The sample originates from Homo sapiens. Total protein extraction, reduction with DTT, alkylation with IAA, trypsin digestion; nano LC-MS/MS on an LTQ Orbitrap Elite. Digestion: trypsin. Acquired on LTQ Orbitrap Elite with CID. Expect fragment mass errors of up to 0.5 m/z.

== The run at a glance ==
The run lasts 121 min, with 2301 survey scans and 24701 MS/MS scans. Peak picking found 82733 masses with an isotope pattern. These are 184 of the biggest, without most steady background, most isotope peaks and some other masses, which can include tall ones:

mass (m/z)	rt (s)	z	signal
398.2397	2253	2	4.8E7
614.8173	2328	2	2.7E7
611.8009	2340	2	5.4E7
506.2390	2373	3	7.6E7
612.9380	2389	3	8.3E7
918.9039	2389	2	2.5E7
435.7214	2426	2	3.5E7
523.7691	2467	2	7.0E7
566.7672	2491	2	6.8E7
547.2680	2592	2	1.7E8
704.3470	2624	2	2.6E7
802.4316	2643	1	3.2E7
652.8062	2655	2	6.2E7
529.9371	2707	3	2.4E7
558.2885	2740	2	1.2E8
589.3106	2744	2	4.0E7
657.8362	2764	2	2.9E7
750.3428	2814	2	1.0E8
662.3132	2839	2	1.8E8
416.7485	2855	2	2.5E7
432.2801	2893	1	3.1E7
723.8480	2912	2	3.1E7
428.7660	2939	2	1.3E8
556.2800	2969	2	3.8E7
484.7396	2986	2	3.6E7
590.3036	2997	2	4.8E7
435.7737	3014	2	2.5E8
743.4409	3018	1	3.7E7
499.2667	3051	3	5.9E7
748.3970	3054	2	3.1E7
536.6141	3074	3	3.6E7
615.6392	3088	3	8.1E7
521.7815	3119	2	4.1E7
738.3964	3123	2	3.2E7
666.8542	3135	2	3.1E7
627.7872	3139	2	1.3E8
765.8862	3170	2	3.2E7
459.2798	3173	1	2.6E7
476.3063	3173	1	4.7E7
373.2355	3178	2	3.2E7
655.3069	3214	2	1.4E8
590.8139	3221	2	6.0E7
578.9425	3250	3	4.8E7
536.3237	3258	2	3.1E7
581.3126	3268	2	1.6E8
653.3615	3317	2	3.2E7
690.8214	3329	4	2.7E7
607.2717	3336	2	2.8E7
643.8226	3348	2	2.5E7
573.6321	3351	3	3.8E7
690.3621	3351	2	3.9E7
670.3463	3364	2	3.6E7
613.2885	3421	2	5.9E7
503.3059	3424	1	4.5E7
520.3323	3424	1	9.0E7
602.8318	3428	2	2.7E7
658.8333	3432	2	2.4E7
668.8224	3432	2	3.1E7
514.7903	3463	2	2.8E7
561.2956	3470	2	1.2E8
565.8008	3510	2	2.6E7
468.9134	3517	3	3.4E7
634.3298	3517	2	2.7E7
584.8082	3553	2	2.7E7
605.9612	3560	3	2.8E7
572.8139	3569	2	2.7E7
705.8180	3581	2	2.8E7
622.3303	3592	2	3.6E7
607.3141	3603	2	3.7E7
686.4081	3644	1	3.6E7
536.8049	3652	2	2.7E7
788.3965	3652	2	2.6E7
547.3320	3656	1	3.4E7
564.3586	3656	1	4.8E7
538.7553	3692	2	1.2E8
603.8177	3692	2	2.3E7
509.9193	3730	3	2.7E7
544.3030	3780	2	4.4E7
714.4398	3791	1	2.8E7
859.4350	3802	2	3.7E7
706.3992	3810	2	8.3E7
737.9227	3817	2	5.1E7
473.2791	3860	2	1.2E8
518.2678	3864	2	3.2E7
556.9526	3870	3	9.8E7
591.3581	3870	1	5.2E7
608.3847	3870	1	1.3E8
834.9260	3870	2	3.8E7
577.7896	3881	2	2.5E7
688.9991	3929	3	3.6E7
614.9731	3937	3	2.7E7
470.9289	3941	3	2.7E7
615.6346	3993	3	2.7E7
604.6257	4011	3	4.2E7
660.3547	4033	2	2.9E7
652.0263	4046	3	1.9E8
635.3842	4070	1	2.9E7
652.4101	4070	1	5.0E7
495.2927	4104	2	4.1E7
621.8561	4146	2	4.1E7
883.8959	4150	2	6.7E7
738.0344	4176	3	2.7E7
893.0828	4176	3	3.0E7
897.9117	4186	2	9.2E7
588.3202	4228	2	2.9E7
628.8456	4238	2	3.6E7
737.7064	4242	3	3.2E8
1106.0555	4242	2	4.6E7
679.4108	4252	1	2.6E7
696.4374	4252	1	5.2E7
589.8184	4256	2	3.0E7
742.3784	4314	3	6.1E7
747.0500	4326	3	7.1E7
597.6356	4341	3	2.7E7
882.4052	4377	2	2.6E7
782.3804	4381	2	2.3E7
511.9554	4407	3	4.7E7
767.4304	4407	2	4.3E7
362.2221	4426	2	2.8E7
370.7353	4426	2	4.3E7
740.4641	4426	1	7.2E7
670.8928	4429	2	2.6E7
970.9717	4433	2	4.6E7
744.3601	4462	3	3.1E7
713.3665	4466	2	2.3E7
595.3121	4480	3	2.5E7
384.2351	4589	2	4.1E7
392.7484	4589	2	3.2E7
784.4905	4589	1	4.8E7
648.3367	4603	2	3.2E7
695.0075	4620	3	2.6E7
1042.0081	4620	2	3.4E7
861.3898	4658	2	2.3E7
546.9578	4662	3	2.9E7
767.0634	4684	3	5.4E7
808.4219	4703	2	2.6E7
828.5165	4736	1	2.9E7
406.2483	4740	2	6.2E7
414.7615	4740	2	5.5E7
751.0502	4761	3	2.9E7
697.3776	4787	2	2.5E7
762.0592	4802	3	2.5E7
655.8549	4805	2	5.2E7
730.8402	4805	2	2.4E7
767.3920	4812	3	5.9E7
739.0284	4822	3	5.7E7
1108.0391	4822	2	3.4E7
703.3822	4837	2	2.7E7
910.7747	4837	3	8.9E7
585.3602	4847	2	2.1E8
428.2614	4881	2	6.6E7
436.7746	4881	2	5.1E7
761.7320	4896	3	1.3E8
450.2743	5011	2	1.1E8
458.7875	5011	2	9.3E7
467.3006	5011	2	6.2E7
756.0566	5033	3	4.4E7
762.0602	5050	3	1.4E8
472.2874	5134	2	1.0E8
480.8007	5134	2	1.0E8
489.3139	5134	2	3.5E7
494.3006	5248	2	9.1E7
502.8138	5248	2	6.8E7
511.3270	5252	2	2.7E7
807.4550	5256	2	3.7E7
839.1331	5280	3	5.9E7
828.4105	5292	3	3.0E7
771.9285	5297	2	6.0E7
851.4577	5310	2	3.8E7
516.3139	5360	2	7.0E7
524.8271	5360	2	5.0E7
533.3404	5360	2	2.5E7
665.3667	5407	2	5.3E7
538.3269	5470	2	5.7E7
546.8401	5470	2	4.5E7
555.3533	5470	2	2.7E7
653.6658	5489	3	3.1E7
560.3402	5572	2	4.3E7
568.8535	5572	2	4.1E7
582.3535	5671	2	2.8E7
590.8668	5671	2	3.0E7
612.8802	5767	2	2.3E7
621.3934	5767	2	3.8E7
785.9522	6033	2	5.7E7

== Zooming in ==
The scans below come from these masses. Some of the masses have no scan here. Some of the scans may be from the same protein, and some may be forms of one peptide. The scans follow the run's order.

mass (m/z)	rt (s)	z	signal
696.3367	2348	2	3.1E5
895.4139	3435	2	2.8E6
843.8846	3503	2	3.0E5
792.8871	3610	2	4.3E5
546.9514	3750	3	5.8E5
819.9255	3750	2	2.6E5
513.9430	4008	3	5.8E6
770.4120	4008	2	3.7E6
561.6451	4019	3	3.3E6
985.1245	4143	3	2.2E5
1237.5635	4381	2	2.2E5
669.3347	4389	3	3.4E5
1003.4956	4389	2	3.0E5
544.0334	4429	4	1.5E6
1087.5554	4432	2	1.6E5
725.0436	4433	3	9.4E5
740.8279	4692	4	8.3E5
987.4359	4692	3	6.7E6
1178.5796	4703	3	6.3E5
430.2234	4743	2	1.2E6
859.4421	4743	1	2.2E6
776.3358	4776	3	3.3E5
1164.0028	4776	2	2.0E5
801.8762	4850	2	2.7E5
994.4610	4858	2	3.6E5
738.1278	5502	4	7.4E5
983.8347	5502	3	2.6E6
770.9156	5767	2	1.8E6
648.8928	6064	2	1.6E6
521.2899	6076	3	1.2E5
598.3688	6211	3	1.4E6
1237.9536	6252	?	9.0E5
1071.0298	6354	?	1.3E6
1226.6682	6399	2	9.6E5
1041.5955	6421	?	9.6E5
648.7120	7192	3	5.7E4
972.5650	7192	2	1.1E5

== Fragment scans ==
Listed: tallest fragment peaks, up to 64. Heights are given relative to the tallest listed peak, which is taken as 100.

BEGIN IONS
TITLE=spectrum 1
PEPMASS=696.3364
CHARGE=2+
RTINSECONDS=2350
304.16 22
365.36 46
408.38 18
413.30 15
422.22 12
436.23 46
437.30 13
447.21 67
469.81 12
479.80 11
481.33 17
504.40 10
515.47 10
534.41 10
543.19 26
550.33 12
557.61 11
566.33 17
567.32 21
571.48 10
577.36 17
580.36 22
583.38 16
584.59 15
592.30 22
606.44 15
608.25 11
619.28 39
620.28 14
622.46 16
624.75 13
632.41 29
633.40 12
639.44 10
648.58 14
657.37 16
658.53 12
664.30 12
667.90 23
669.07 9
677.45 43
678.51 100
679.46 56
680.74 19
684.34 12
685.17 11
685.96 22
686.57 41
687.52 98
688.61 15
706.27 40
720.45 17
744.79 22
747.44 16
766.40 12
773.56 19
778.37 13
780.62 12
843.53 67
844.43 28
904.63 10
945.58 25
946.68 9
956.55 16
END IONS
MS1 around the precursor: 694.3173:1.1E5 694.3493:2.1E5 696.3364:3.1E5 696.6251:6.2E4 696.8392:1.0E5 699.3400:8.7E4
Assignment: (pyro)-QPVGALHSGDGSQR
Estimated probability: 99%
Protein: Hedgehog-interacting protein (HHIP, Q96QV1)
Labelled peaks: y4 = 447.21, y6 = 619.28, y7 = 706.27, y8 = 843.53, y9 = 956.55, b4 = 365.36, b5 = 436.23, b7 = 686.57, b8 = 773.56, b10 = 945.58, a5 = 408.38, precursor-H2O(2+) = 687.52, b5+i = 437.30, y6+i = 620.28, y8+i = 844.43, b10+i = 946.68

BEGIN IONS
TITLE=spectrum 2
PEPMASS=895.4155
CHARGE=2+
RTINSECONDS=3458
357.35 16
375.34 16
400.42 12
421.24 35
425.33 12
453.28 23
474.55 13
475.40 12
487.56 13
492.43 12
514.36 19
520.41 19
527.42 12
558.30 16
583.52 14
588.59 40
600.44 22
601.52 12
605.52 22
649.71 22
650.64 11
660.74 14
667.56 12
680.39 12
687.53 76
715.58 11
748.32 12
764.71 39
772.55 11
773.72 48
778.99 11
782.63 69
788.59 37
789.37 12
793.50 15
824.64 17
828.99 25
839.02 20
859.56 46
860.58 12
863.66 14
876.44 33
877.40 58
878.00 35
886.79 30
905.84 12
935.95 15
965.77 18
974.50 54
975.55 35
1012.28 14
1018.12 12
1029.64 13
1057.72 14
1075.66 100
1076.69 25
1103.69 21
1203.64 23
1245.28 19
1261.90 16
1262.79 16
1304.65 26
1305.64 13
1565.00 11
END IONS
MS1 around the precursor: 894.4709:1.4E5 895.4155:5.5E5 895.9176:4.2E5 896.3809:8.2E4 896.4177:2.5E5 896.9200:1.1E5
Assignment: GGEMQVEAGGTSPAGERR via the M+1 peak
Estimated probability: 15%
Could also be: GGEMQ(deam)VEAGGTSPAGERR 10%; other 75%
A deamidated peptide is hard to tell from a heavier isotope of the unmodified one.
Protein: VPS10 domain-containing receptor SorCS3 (SORCS3, Q9UPU3), if the peptide is right
Labelled peaks (first sequence): y5 = 588.59, y7 = 772.55, y15(2+) = 773.72, b4 = 375.34, b9 = 859.56, precursor-NH3(2+) = 886.79, b9+i = 860.58

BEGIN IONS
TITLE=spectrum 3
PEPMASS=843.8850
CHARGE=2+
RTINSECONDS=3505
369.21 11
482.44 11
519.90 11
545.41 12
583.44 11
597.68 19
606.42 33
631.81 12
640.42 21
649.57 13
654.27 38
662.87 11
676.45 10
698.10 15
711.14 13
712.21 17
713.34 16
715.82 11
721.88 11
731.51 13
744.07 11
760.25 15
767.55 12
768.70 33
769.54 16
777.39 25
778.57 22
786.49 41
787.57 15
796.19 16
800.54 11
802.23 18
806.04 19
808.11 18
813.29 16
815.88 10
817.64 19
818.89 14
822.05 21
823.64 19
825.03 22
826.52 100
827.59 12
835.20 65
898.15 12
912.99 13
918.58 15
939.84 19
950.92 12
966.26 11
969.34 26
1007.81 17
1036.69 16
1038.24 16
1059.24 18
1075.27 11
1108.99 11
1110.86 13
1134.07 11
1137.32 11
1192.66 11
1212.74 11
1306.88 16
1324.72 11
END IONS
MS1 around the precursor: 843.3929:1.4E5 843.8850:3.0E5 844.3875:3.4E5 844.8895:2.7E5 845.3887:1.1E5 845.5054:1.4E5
Assignment: not identified

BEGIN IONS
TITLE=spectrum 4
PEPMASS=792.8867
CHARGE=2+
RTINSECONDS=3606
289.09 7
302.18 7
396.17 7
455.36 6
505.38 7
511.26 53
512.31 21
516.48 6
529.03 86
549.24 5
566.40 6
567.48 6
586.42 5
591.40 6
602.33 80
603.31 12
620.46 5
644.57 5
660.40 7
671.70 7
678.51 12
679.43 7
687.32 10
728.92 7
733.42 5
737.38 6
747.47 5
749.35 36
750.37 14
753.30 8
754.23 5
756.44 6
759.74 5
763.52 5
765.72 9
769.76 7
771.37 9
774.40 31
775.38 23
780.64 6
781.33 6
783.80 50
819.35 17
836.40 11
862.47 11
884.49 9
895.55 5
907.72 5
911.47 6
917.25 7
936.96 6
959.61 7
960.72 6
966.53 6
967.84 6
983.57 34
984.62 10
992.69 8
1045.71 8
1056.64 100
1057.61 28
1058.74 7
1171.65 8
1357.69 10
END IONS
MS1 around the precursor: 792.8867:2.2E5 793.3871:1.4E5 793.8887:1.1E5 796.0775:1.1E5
Assignment: QVGEDPPLFPSENR
Estimated probability: 99%
Protein: Transmembrane emp24 domain-containing protein 7 (TMED7, Q9Y3B3) (or a close relative)
Labelled peaks: y2 = 289.09, y4 = 505.38, y5 = 602.33, y6 = 749.35, y7 = 862.47, y8 = 959.61, y9 = 1056.64, y9(2+) = 529.03, y10 = 1171.65, y10(2+) = 586.42, y12 = 1357.69, y13(2+) = 728.92, b8 = 836.40, b9 = 983.57, b4-H2O = 396.17, b5-H2O = 511.26, b8-NH3 = 819.35, b9-NH3 = 966.53, precursor-H2O(2+) = 783.80, y5+i = 603.31, y6+i = 750.37, b9+i = 984.62, y9+i = 1057.61

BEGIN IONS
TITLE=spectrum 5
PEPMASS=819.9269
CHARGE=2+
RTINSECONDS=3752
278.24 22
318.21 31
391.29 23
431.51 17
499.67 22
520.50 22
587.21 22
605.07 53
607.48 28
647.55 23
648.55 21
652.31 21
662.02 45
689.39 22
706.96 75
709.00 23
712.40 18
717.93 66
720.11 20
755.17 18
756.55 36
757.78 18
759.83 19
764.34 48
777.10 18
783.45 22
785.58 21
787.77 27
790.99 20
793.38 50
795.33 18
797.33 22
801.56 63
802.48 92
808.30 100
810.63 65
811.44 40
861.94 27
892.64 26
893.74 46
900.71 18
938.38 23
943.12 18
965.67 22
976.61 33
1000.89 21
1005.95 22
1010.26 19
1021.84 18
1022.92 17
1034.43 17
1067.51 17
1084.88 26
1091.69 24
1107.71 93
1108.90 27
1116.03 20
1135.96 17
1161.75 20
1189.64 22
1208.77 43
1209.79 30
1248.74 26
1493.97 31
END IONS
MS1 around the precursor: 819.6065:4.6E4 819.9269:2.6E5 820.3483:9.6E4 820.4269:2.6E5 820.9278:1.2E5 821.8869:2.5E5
Assignment: GFILTSQKEDEIMK
Estimated probability: 99%
Protein: Tumor necrosis factor ligand superfamily member 4 (TNFSF4, P23510)
Labelled peaks: y2 = 278.24, y3 = 391.29, y4 = 520.50, y6 = 764.34, y7 = 892.64, y9 = 1107.71, y10 = 1208.77, y10(2+) = 605.07, y12(2+) = 717.93, b3 = 318.21, b4 = 431.51, b11 = 1248.74, precursor-H2O(2+) = 810.63, y9+i = 1108.90, y10+i = 1209.79

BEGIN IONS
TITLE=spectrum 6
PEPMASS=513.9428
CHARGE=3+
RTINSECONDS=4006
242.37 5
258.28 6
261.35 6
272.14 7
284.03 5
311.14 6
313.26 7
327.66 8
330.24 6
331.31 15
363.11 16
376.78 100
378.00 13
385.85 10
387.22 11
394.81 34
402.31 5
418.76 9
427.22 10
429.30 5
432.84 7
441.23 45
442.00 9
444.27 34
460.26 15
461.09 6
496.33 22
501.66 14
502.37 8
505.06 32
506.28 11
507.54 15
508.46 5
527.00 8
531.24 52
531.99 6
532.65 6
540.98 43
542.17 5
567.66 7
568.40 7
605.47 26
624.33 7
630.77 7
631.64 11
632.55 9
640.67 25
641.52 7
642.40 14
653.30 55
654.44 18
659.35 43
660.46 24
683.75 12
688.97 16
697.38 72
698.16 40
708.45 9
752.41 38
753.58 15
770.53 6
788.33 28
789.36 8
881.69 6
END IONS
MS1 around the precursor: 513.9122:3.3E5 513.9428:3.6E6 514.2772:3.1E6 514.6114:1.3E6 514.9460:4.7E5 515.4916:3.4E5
Assignment: THLPGFVEQAEALK
Estimated probability: 99%
Protein: Peroxiredoxin-5, mitochondrial (PRDX5, P30044)
Labelled peaks: y3 = 331.31, y4 = 460.26, y5 = 531.24, y6 = 659.35, y6(2+) = 330.24, y7 = 788.33, y7(2+) = 394.81, y8(2+) = 444.27, b6 = 653.30, b7 = 752.41, b7(2+) = 376.78, b8(2+) = 441.23, b9(2+) = 505.06, b10(2+) = 540.98, b11(2+) = 605.47, b12(2+) = 640.67, b13(2+) = 697.38, y3-H2O = 313.26, y7-H2O(2+) = 385.85, b9-H2O(2+) = 496.33, y12-H2O(2+) or y6-NH3 = 642.40, y4+i = 461.09, b6+i = 654.44, y6+i = 660.46, b7+i = 753.58, y7+i = 789.36

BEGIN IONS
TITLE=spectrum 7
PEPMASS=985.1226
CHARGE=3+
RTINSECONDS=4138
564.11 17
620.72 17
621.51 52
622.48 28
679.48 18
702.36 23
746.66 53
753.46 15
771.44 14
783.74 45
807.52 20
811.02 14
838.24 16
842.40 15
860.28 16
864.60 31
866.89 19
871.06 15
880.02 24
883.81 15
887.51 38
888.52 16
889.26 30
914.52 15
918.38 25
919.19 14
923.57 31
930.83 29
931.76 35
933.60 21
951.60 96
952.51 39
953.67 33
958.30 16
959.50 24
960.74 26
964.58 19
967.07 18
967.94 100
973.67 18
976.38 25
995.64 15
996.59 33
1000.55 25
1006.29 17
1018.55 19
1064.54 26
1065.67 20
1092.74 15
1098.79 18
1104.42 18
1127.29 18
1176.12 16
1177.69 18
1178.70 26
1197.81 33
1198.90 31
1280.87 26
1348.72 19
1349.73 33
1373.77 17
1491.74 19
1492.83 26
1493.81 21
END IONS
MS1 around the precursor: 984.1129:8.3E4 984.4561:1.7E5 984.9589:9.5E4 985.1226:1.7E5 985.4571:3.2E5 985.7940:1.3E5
Assignment: QAQVATGGGPGAPPGSQPDYSAAWAEYYR via the M+1 peak
Estimated probability: 45%
Could also be: other 55%
Protein: Far upstream element-binding protein 2 (KHSRP, Q92945), if the peptide is right
Labelled peaks: y6 = 887.51, y7 = 958.30, y12 = 1491.74, y12(2+) = 746.66, y16(2+) = 930.83, y23(2+) = 1177.69, b12 = 995.64, y6+i = 888.52

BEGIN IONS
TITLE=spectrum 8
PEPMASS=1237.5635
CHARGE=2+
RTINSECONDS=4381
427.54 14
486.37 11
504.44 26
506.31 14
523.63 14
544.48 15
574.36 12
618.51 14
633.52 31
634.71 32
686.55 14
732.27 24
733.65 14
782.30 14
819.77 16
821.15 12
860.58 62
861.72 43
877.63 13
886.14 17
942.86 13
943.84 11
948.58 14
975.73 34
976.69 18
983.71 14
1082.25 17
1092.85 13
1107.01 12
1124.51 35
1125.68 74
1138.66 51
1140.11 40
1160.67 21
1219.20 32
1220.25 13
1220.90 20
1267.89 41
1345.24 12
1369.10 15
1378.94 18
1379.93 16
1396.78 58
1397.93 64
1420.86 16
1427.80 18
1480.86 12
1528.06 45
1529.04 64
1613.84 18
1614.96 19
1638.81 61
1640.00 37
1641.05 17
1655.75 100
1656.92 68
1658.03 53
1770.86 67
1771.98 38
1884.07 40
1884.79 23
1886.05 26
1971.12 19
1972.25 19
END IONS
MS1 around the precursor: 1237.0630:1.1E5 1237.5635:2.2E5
Assignment: GPASNYLDQMEEYDKVEEISR via the M+1 peak
Estimated probability: 95%
Protein: Hedgehog-interacting protein (HHIP, Q96QV1)
Labelled peaks: y4 = 504.44, y5 = 633.52, y7 = 860.58, y8 = 975.73, y9 = 1138.66, y10 = 1267.89, y10(2+) = 634.71, y11 = 1396.78, y12 = 1528.06, y13 = 1655.75, y14 = 1770.86, y14(2+) = 886.14, y15 = 1884.07, y15(2+) = 942.86, y18(2+) = 1124.51, b5 = 427.54, b14 = 1613.84, y4-H2O = 486.37, y13-H2O(2+) = 819.77, b7-NH3 = 686.55, b13-H2O = 1480.86, y7+i = 861.72, y8+i = 976.69, b14+i = 1614.96, y13+i = 1656.92, y14+i = 1771.98

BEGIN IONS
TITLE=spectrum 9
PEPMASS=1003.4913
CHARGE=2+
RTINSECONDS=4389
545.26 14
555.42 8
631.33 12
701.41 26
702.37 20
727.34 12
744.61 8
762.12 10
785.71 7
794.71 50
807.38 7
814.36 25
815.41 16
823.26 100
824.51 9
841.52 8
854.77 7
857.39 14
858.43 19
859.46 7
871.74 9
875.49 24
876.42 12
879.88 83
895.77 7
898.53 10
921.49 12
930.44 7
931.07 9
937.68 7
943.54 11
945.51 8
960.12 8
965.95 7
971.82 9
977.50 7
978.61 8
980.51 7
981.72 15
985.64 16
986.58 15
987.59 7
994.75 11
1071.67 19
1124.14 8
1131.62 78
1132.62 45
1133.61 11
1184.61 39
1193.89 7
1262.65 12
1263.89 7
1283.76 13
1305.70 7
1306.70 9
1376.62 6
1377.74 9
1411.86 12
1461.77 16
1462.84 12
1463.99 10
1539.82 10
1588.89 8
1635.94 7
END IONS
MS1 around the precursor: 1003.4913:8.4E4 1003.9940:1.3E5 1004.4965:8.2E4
Assignment: TFIGPGGNMPGYLRPETAQ
Estimated probability: 99%
Protein: Glycine--tRNA ligase (GARS1, P41250)
Labelled peaks: y5 = 545.26, y6 = 701.41, y7 = 814.36, y8 = 977.50, y10 = 1131.62, y11 = 1262.65, y12 = 1376.62, y15(2+) = 794.71, y16(2+) = 823.26, y17(2+) = 879.88, b9 = 875.49, b13 = 1305.70, b14 = 1461.77, b6-H2O = 555.42, b8-NH3 = 727.34, b9-H2O = 857.39, b9-NH3 = 858.43, precursor-H2O(2+) = 994.75, y7+i = 815.41, b9-NH3+i = 859.46, b9+i = 876.42, y10+i = 1132.62, b14+i = 1462.84

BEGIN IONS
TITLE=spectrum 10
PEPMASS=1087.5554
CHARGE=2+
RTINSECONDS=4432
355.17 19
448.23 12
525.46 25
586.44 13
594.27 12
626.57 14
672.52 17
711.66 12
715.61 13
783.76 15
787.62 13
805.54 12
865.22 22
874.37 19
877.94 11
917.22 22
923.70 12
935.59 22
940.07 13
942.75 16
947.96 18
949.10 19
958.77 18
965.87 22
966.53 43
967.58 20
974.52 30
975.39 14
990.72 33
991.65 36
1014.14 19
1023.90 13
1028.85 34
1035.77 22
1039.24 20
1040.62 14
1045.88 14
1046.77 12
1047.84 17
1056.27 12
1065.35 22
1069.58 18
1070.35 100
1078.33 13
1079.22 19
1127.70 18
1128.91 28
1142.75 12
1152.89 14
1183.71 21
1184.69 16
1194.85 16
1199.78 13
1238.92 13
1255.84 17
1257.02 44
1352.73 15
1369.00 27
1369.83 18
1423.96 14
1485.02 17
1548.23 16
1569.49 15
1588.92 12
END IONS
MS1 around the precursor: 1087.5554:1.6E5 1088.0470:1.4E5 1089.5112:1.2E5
Assignment: LKGEMMDLQ(deam)HGSLFLQTPK
Estimated probability: 35%
Could also be: LKGEMMDLQHGSLFLQ(deam)TPK 30%; other 35%
The doubt is over which residue is modified.
Protein: L-lactate dehydrogenase B chain (LDHB, P07195), if the peptide is right
Labelled peaks (first sequence): y5 = 586.44, y9 = 990.72, y10 = 1127.70, y11 = 1257.02, y13 = 1485.02, b7 = 805.54, b14 = 1588.92, y12-NH3 = 1352.73

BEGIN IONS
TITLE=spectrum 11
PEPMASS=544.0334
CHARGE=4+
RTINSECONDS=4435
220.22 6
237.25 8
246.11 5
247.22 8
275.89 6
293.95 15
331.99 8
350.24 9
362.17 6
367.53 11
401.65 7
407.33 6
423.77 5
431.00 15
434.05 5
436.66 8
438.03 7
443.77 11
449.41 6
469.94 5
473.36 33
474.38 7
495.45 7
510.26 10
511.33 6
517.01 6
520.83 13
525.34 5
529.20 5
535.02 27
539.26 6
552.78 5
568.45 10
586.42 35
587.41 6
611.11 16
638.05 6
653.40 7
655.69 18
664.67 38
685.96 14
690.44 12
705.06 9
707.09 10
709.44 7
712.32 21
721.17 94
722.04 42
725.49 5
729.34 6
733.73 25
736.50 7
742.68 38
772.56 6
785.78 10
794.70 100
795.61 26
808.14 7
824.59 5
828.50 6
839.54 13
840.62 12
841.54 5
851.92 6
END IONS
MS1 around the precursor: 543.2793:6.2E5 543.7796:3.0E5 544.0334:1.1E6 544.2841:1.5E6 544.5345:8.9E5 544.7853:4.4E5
Assignment: LKGEMMDLQHGSLFLQTPK
Estimated probability: 90%
Protein: L-lactate dehydrogenase B chain (LDHB, P07195)
Labelled peaks: y4 = 473.36, y5 = 586.42, y5(2+) = 293.95, y6(2+) = 367.53, y13(2+) = 742.68, y14(2+) = 808.14, b6 = 690.44, b12(2+) = 664.67, b13(2+) = 721.17, b14(2+) = 794.70, y5-H2O = 568.45, y6 or y13-H2O(2+) = 733.73, y4+i = 474.38, y5+i = 587.41

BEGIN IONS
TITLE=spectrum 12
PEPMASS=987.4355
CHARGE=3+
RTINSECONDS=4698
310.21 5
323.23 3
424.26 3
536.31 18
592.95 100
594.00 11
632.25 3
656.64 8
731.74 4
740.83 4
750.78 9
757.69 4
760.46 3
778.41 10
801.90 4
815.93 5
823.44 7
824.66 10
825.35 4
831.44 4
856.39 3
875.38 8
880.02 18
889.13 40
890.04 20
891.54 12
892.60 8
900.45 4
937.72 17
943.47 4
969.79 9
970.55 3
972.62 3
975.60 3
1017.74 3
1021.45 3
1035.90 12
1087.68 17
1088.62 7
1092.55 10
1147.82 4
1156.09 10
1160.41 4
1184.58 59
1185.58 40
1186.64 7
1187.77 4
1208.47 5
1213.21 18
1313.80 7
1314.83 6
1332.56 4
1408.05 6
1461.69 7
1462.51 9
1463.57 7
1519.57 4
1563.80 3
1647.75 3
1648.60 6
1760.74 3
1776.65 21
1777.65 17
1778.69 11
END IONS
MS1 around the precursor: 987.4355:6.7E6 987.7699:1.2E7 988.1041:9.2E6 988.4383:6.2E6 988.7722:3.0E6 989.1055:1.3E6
Assignment: KPEDWDEEMDGEWEPPVIQNPEYK
Estimated probability: 99%
Protein: Calreticulin (CALR, P27797)
Labelled peaks: y2 = 310.21, y4 = 536.31, y6 = 778.41, y7 = 891.54, y9 = 1087.68, y10 = 1184.58, y10(2+) = 592.95, y11 = 1313.80, y12(2+) = 750.78, b7 = 900.45, b9 = 1160.41, b11 = 1332.56, b12 = 1461.69, b13 = 1647.75, b13(2+) = 824.66, b14 = 1776.65, b14(2+) = 889.13, b15(2+) = 937.72, b17(2+) = 1035.90, b19(2+) = 1156.09, b20(2+) = 1213.21, y5-H2O = 632.25, y6-H2O = 760.46, y8-H2O = 972.62, b14-H2O(2+) = 880.02, y7+i = 892.60, y9+i = 1088.62, y10+i = 1185.58, y11+i = 1314.83, b14+i = 1777.65

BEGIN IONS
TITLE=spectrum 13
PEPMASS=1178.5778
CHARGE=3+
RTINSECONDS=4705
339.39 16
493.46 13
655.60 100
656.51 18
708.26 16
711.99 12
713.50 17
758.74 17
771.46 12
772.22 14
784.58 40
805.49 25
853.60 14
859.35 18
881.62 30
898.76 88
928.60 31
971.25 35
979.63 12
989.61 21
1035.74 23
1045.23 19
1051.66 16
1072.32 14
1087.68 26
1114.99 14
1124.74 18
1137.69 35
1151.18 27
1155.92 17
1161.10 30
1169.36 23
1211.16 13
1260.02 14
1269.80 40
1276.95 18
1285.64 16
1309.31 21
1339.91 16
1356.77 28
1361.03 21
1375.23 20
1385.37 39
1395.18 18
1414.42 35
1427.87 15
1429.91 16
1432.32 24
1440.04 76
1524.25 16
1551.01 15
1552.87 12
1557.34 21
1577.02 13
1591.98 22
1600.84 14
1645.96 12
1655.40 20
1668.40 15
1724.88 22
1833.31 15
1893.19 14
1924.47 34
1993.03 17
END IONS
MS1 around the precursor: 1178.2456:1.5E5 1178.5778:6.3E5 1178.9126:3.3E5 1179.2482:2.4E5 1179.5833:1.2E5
Assignment: KPPVPLDWAEVQSQGEETNASDQQNEPQLGLK via the M+1 peak
Estimated probability: 65%
Could also be: KPPVPLDWAEVQSQ(deam)GEETNASDQQNEPQLGLK 10%; KPPVPLDWAEVQSQGEETN(deam)ASDQQNEPQLGLK 10%; other 15%
Protein: SUMO-activating enzyme subunit 2 (UBA2, Q9UBT2)
Labelled peaks (first sequence): y6 = 655.60, y7 = 784.58, y8 = 898.76, y11 = 1269.80, y12 = 1356.77, y13 = 1427.87, y14(2+) = 771.46, y18(2+) = 979.63, y21(2+) = 1151.18, b16(2+) = 881.62, b25(2+) = 1375.23, b26(2+) = 1440.04, y10-NH3 = 1137.69, b13-H2O = 1429.91, b24-H2O(2+) = 1309.31, y6+i = 656.51

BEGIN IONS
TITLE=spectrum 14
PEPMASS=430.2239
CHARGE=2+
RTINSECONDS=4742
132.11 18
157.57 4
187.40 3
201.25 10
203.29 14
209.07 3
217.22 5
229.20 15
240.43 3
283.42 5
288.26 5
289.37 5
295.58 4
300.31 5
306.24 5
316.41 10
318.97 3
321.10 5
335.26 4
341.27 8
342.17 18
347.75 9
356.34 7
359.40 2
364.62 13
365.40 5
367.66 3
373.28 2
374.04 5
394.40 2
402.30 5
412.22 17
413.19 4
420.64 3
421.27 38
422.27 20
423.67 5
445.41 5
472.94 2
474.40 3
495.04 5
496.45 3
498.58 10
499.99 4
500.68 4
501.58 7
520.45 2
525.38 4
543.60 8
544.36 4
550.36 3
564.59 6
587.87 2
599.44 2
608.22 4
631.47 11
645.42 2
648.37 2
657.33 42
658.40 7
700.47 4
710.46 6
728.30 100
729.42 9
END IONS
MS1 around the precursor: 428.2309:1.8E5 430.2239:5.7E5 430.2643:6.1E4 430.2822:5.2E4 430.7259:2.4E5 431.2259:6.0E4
Assignment: DLADELAL
Estimated probability: 99%
Protein: L-lactate dehydrogenase A chain (LDHA, P00338) (or a close relative)
Labelled peaks: y1 = 132.11, y2 = 203.29, y3 = 316.41, y4 = 445.41, y6 = 631.47, b2 = 229.20, b3 = 300.31, b6 = 657.33, b7 = 728.30, b7-H2O = 710.46, a2 = 201.25, precursor-H2O(2+) = 421.27, b6+i = 658.40, b7+i = 729.42

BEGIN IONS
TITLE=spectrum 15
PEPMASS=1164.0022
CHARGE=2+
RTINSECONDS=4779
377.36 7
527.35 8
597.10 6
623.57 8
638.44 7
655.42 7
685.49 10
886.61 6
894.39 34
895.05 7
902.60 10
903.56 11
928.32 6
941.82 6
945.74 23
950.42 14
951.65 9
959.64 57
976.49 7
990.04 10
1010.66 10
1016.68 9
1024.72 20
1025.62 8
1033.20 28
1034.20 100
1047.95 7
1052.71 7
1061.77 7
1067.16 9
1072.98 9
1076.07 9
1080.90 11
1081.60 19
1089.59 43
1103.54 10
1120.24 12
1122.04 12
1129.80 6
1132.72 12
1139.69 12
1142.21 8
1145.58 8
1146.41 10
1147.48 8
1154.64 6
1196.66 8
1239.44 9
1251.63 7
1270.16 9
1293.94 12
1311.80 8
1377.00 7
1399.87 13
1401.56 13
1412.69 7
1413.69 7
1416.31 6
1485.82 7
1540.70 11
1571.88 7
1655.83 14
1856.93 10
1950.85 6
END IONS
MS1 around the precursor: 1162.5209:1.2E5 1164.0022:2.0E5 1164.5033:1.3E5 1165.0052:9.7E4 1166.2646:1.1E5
Assignment: LFPNSLDQTDMHGDSEYNIM
Estimated probability: 99%
Protein: Calreticulin (CALR, P27797)
Labelled peaks: y3 = 377.36, y10 = 1196.66, y11 = 1311.80, y12 = 1412.69, y13 = 1540.70, y14 = 1655.83, y18(2+) = 1034.20, b9 = 1016.68, b12 = 1399.87, b14 = 1571.88, b16(2+) = 894.39, b17 = 1950.85, b18(2+) = 1033.20, b19(2+) = 1089.59, b6-NH3 = 655.42, y12+i = 1413.69

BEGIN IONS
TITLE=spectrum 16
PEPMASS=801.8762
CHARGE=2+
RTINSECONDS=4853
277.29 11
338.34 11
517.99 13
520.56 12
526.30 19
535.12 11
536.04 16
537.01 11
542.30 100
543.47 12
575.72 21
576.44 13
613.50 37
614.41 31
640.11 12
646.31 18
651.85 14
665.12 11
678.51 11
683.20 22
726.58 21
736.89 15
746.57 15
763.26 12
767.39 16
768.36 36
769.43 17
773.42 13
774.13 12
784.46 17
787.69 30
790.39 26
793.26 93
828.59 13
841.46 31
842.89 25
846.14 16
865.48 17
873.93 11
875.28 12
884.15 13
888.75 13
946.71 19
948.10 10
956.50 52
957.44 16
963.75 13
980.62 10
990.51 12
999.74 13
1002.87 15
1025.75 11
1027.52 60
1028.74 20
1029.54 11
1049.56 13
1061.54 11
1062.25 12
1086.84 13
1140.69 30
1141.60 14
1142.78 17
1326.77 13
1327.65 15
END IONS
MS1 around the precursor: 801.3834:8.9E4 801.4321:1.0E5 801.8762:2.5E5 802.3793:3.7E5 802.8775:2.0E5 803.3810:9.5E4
Assignment: FEGELADDLAGFYR
Estimated probability: 99%
Protein: Aminopeptidase N (ANPEP, P15144)
Labelled peaks: y2 = 338.34, y4 = 542.30, y5 = 613.50, y6 = 726.58, y7 = 841.46, y8 = 956.50, y9 = 1027.52, y10 = 1140.69, y12 = 1326.77, b2 = 277.29, b5 = 576.44, b9 = 990.51, b10 = 1061.54, precursor-H2O(2+) = 793.26, y4+i = 543.47, y8+i = 957.44, y10+i = 1141.60

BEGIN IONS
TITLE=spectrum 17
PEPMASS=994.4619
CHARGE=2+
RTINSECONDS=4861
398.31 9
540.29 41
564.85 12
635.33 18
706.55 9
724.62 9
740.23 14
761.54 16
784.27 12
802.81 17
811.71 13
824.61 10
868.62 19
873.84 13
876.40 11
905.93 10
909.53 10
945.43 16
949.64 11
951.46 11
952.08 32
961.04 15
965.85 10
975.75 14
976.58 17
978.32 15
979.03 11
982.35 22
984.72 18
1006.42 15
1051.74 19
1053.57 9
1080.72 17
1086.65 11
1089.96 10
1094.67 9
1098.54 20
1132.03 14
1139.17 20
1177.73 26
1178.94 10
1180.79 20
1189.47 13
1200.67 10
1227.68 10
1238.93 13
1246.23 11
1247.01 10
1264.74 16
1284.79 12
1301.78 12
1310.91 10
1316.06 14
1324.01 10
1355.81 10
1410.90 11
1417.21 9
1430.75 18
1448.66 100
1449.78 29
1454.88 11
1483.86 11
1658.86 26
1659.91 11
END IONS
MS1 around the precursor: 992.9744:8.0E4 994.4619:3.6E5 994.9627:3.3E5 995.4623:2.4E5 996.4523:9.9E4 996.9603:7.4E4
Assignment: SLEPLPSSGPDFGGLGEEAE
Estimated probability: 99%
Protein: Sorting and assembly machinery component 50 homolog (SAMM50, Q9Y512)
Labelled peaks: y8 = 761.54, y12 = 1177.73, y13 = 1264.74, y15 = 1448.66, y17 = 1658.86, b5 = 540.29, b7 = 724.62, b8 = 811.71, b9 = 868.62, b11 = 1080.72, b12 = 1227.68, b13 = 1284.79, b15 = 1454.88, y15-H2O = 1430.75, b7-H2O = 706.55, a16 = 1483.86, y15+i = 1449.78, y17+i = 1659.91

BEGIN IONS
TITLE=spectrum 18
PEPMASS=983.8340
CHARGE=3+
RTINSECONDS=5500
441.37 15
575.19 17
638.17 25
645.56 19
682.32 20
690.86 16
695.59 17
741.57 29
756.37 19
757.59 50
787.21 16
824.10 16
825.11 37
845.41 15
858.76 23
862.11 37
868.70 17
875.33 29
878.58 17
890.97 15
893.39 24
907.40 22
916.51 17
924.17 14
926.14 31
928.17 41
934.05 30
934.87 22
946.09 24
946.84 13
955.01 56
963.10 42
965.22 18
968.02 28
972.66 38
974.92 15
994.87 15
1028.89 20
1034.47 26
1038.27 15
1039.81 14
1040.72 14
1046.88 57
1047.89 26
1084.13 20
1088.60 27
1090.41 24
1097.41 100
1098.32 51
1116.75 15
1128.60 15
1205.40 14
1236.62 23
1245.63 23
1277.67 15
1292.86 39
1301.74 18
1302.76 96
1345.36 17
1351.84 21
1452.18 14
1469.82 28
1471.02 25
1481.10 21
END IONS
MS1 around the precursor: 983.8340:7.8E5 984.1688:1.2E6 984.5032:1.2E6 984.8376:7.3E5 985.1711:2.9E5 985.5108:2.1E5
Assignment: VMAVDALASSHPLSTPASEINTPAQISEL
Estimated probability: 85%
Could also be: other 15%
Protein: Aminopeptidase N (ANPEP, P15144)
Labelled peaks: y7 = 757.59, y9 = 972.66, y12 = 1301.74, y14 = 1469.82, y21(2+) = 1090.41, b13 = 1292.86, b17(2+) = 825.11, b18(2+) = 868.70, b22(2+) = 1097.41, b27(2+) = 1345.36, b19-H2O(2+) = 924.17, y8 or b9 = 858.76, y20(2+) or b21(2+) = 1046.88, y14+i = 1471.02

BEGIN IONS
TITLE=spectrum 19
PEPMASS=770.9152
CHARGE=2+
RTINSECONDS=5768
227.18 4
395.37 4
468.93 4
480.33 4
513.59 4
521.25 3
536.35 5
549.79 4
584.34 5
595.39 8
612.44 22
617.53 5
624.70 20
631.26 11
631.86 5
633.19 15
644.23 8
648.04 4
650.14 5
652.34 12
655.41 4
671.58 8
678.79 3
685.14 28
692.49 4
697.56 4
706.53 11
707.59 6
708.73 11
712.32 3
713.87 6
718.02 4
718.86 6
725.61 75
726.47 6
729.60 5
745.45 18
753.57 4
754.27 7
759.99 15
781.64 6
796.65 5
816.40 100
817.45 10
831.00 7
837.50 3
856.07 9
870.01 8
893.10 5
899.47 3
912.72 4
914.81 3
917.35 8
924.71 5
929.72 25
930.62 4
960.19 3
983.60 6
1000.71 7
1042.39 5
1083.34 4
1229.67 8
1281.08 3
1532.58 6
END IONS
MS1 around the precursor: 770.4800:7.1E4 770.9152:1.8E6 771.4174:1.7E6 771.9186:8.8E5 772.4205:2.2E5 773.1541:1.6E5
Assignment: VEQIAAIAQELNEL
Estimated probability: 90%
Protein: Alpha-actinin-1 (ACTN1, P12814) (or a close relative)
Labelled peaks: y5 = 617.53, y6 = 745.45, y7 = 816.40, y8 = 929.72, y9 = 1000.71, b6 = 612.44, b7 = 725.61, b8 = 796.65, b9 = 924.71, y8-NH3 = 912.72, y9-NH3 = 983.60, b6-NH3 = 595.39, a7 = 697.56, b7+i = 726.47, y7+i = 817.45, y8+i = 930.62

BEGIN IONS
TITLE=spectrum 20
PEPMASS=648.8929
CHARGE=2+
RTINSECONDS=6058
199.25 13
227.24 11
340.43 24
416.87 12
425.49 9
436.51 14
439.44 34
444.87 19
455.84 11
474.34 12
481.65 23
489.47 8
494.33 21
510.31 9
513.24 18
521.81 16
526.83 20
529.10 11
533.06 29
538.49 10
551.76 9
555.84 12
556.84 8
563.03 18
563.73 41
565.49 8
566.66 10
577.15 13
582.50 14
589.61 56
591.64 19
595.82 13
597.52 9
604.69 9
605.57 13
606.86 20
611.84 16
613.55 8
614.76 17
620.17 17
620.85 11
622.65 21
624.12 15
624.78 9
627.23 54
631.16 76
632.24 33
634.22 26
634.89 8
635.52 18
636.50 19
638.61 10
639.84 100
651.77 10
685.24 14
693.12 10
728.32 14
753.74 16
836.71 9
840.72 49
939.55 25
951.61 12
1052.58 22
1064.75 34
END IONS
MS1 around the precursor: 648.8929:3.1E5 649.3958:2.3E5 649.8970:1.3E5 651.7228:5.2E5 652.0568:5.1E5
Assignment: LLIVSNPVDILT
Estimated probability: 65%
Could also be: LIIVSNPVDILT 35%
Leucine and isoleucine cannot be told apart here.
Protein: L-lactate dehydrogenase A chain (LDHA, P00338) (or a close relative)
Labelled peaks (first sequence): b2 = 227.24, b3 = 340.43, b4 = 439.44, b8 = 836.71, b9 = 951.61, b10 = 1064.75, a2 = 199.25, precursor-H2O(2+) = 639.84

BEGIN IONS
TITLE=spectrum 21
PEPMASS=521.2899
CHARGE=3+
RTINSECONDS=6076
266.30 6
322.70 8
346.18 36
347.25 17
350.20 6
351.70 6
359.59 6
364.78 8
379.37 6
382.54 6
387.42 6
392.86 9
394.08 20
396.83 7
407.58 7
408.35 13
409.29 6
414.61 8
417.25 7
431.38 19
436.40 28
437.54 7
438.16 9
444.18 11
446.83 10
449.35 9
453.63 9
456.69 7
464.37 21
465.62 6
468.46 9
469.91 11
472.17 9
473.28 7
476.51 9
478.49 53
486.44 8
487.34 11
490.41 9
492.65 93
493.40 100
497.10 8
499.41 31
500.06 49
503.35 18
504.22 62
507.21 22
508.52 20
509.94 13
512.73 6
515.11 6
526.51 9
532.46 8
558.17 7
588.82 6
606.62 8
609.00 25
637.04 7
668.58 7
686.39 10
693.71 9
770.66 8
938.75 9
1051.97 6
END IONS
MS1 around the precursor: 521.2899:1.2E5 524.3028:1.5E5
Assignment: LLLDDSLVSIFGNR
Estimated probability: 99%
Protein: Peroxiredoxin-5, mitochondrial (PRDX5, P30044)
Labelled peaks: y3 = 346.18, y4 = 493.40, y7(2+) = 396.83, y8(2+) = 453.63, y9(2+) = 497.10, y12(2+) = 668.58, b9(2+) = 478.49, b11(2+) = 609.00, b9-H2O(2+) = 469.91, b10-H2O(2+) = 526.51

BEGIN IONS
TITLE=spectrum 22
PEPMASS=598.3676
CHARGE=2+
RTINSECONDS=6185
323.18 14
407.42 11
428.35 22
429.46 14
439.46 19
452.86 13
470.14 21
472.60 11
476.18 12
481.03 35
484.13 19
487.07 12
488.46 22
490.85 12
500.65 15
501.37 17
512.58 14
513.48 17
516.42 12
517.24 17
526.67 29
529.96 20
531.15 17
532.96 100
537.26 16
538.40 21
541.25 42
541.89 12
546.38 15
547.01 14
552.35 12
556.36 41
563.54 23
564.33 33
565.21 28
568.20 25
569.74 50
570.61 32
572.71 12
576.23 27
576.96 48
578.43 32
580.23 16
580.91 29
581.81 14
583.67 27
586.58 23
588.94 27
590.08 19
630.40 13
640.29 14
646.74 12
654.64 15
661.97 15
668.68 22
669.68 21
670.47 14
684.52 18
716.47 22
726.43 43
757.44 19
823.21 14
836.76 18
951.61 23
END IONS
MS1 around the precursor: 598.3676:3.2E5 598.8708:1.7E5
Assignment: LLIVSNPVDIL
Estimated probability: 40%
Could also be: LIIVSNPVDIL 25%; other 35%
Leucine and isoleucine cannot be told apart here.
Protein: L-lactate dehydrogenase A chain (LDHA, P00338) (or a close relative), if the peptide is right
Labelled peaks (first sequence): y5 = 556.36, y7 = 757.44, b4 = 439.46, b9 = 951.61

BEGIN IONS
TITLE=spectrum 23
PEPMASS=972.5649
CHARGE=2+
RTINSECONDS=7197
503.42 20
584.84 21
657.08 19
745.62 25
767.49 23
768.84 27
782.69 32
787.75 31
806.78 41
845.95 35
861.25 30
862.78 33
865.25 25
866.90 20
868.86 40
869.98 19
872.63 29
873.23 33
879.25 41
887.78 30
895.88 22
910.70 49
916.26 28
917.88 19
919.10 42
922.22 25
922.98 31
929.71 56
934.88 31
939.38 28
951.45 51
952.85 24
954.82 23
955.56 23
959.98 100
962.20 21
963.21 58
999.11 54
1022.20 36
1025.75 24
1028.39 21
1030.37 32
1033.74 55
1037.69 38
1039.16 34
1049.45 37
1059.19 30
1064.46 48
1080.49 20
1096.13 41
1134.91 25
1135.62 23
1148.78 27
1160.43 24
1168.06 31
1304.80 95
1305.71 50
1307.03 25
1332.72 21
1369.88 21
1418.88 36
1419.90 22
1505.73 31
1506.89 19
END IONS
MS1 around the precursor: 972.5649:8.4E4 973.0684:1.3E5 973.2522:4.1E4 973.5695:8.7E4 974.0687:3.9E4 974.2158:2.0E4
Assignment: LLIVSNPVDILTYVAWK
Estimated probability: 90%
Could also be: LIIVSNPVDILTYVAWK 10%
Leucine and isoleucine cannot be told apart here.
Protein: L-lactate dehydrogenase A chain (LDHA, P00338) (or a close relative)
Labelled peaks (first sequence): y4 = 503.42, y6 = 767.49, y11 = 1304.80, y12 = 1418.88, y13 = 1505.73, y16(2+) = 916.26, b9 = 951.45, b10 = 1064.46, precursor-H2O(2+) = 963.21, y11+i = 1305.71, y12+i = 1419.90, y13+i = 1506.89

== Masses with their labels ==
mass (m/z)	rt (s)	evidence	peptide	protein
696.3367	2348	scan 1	(pyro)-QPVGALHSGDGSQR	HHIP
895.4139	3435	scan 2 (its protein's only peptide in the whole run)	GGEMQVEAGGTSPAGERR via the M+1 peak (only a guess)	SORCS3, if the peptide is right (rests on one peptide)
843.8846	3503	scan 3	not assigned	-
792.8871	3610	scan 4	QVGEDPPLFPSENR	TMED7 (or a close relative)
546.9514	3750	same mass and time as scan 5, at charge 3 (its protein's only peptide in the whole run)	GFILTSQKEDEIMK	TNFSF4 (rests on one peptide)
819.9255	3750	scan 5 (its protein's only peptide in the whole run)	GFILTSQKEDEIMK	TNFSF4 (rests on one peptide)
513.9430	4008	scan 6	THLPGFVEQAEALK	PRDX5
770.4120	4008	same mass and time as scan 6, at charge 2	THLPGFVEQAEALK	PRDX5
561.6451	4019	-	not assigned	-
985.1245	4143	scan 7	QAQVATGGGPGAPPGSQPDYSAAWAEYYR via the M+1 peak (only a guess)	KHSRP, if the peptide is right
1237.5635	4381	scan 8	GPASNYLDQMEEYDKVEEISR via the M+1 peak	HHIP
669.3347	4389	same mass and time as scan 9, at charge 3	TFIGPGGNMPGYLRPETAQ	GARS1
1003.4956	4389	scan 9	TFIGPGGNMPGYLRPETAQ	GARS1
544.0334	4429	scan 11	LKGEMMDLQHGSLFLQTPK	LDHB
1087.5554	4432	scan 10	LKGEMMDLQ(deam)HGSLFLQTPK (only a guess)	LDHB, if the peptide is right
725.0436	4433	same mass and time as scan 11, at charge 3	LKGEMMDLQHGSLFLQTPK	LDHB
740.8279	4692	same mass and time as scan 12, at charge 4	KPEDWDEEMDGEWEPPVIQNPEYK	CALR
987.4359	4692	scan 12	KPEDWDEEMDGEWEPPVIQNPEYK	CALR
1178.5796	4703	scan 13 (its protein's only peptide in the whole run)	KPPVPLDWAEVQSQGEETNASDQQNEPQLGLK via the M+1 peak (modification uncertain)	UBA2 (rests on one peptide)
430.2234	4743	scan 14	DLADELAL	LDHA (or a close relative)
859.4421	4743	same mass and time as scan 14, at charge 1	DLADELAL	LDHA (or a close relative)
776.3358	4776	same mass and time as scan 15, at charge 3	LFPNSLDQTDMHGDSEYNIM	CALR
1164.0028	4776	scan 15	LFPNSLDQTDMHGDSEYNIM	CALR
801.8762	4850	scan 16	FEGELADDLAGFYR	ANPEP
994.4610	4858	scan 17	SLEPLPSSGPDFGGLGEEAE	SAMM50
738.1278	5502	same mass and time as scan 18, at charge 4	VMAVDALASSHPLSTPASEINTPAQISEL	ANPEP
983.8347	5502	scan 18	VMAVDALASSHPLSTPASEINTPAQISEL	ANPEP
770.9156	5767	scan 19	VEQIAAIAQELNEL	ACTN1 (or a close relative)
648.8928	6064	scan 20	LLIVSNPVDILT (I or L uncertain)	LDHA (or a close relative)
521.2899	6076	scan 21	LLLDDSLVSIFGNR	PRDX5
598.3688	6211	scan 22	LLIVSNPVDIL (only a guess)	LDHA (or a close relative), if the peptide is right
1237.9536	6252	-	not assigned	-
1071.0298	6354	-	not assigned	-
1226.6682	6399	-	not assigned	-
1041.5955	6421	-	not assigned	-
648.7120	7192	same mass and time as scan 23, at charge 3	LLIVSNPVDILTYVAWK	LDHA (or a close relative)
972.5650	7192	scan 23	LLIVSNPVDILTYVAWK	LDHA (or a close relative)

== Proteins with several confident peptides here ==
- Scans 1 and 8: 2 peptides of Hedgehog-interacting protein (HHIP, Q96QV1). These scans cover residues 190-210 and 228-241 of its 700 residues.
- Scans 6 and 21: 2 peptides of Peroxiredoxin-5, mitochondrial (PRDX5, P30044). These scans cover residues 103-116 and 163-176 of its 214 residues.
- Scans 12 and 15: 2 peptides of Calreticulin (CALR, P27797). These scans cover residues 112-131 and 249-272 of its 417 residues.
- Scans 14, 20 and 23: 3 peptides of L-lactate dehydrogenase A chain (LDHA, P00338). These scans cover residues 43-50 and 133-149 of its 332 residues. Each could also come from a close relative. Scan 22 may belong here too.
- Scans 16 and 18: 2 peptides of Aminopeptidase N (ANPEP, P15144). These scans cover residues 182-195 and 443-471 of its 967 residues.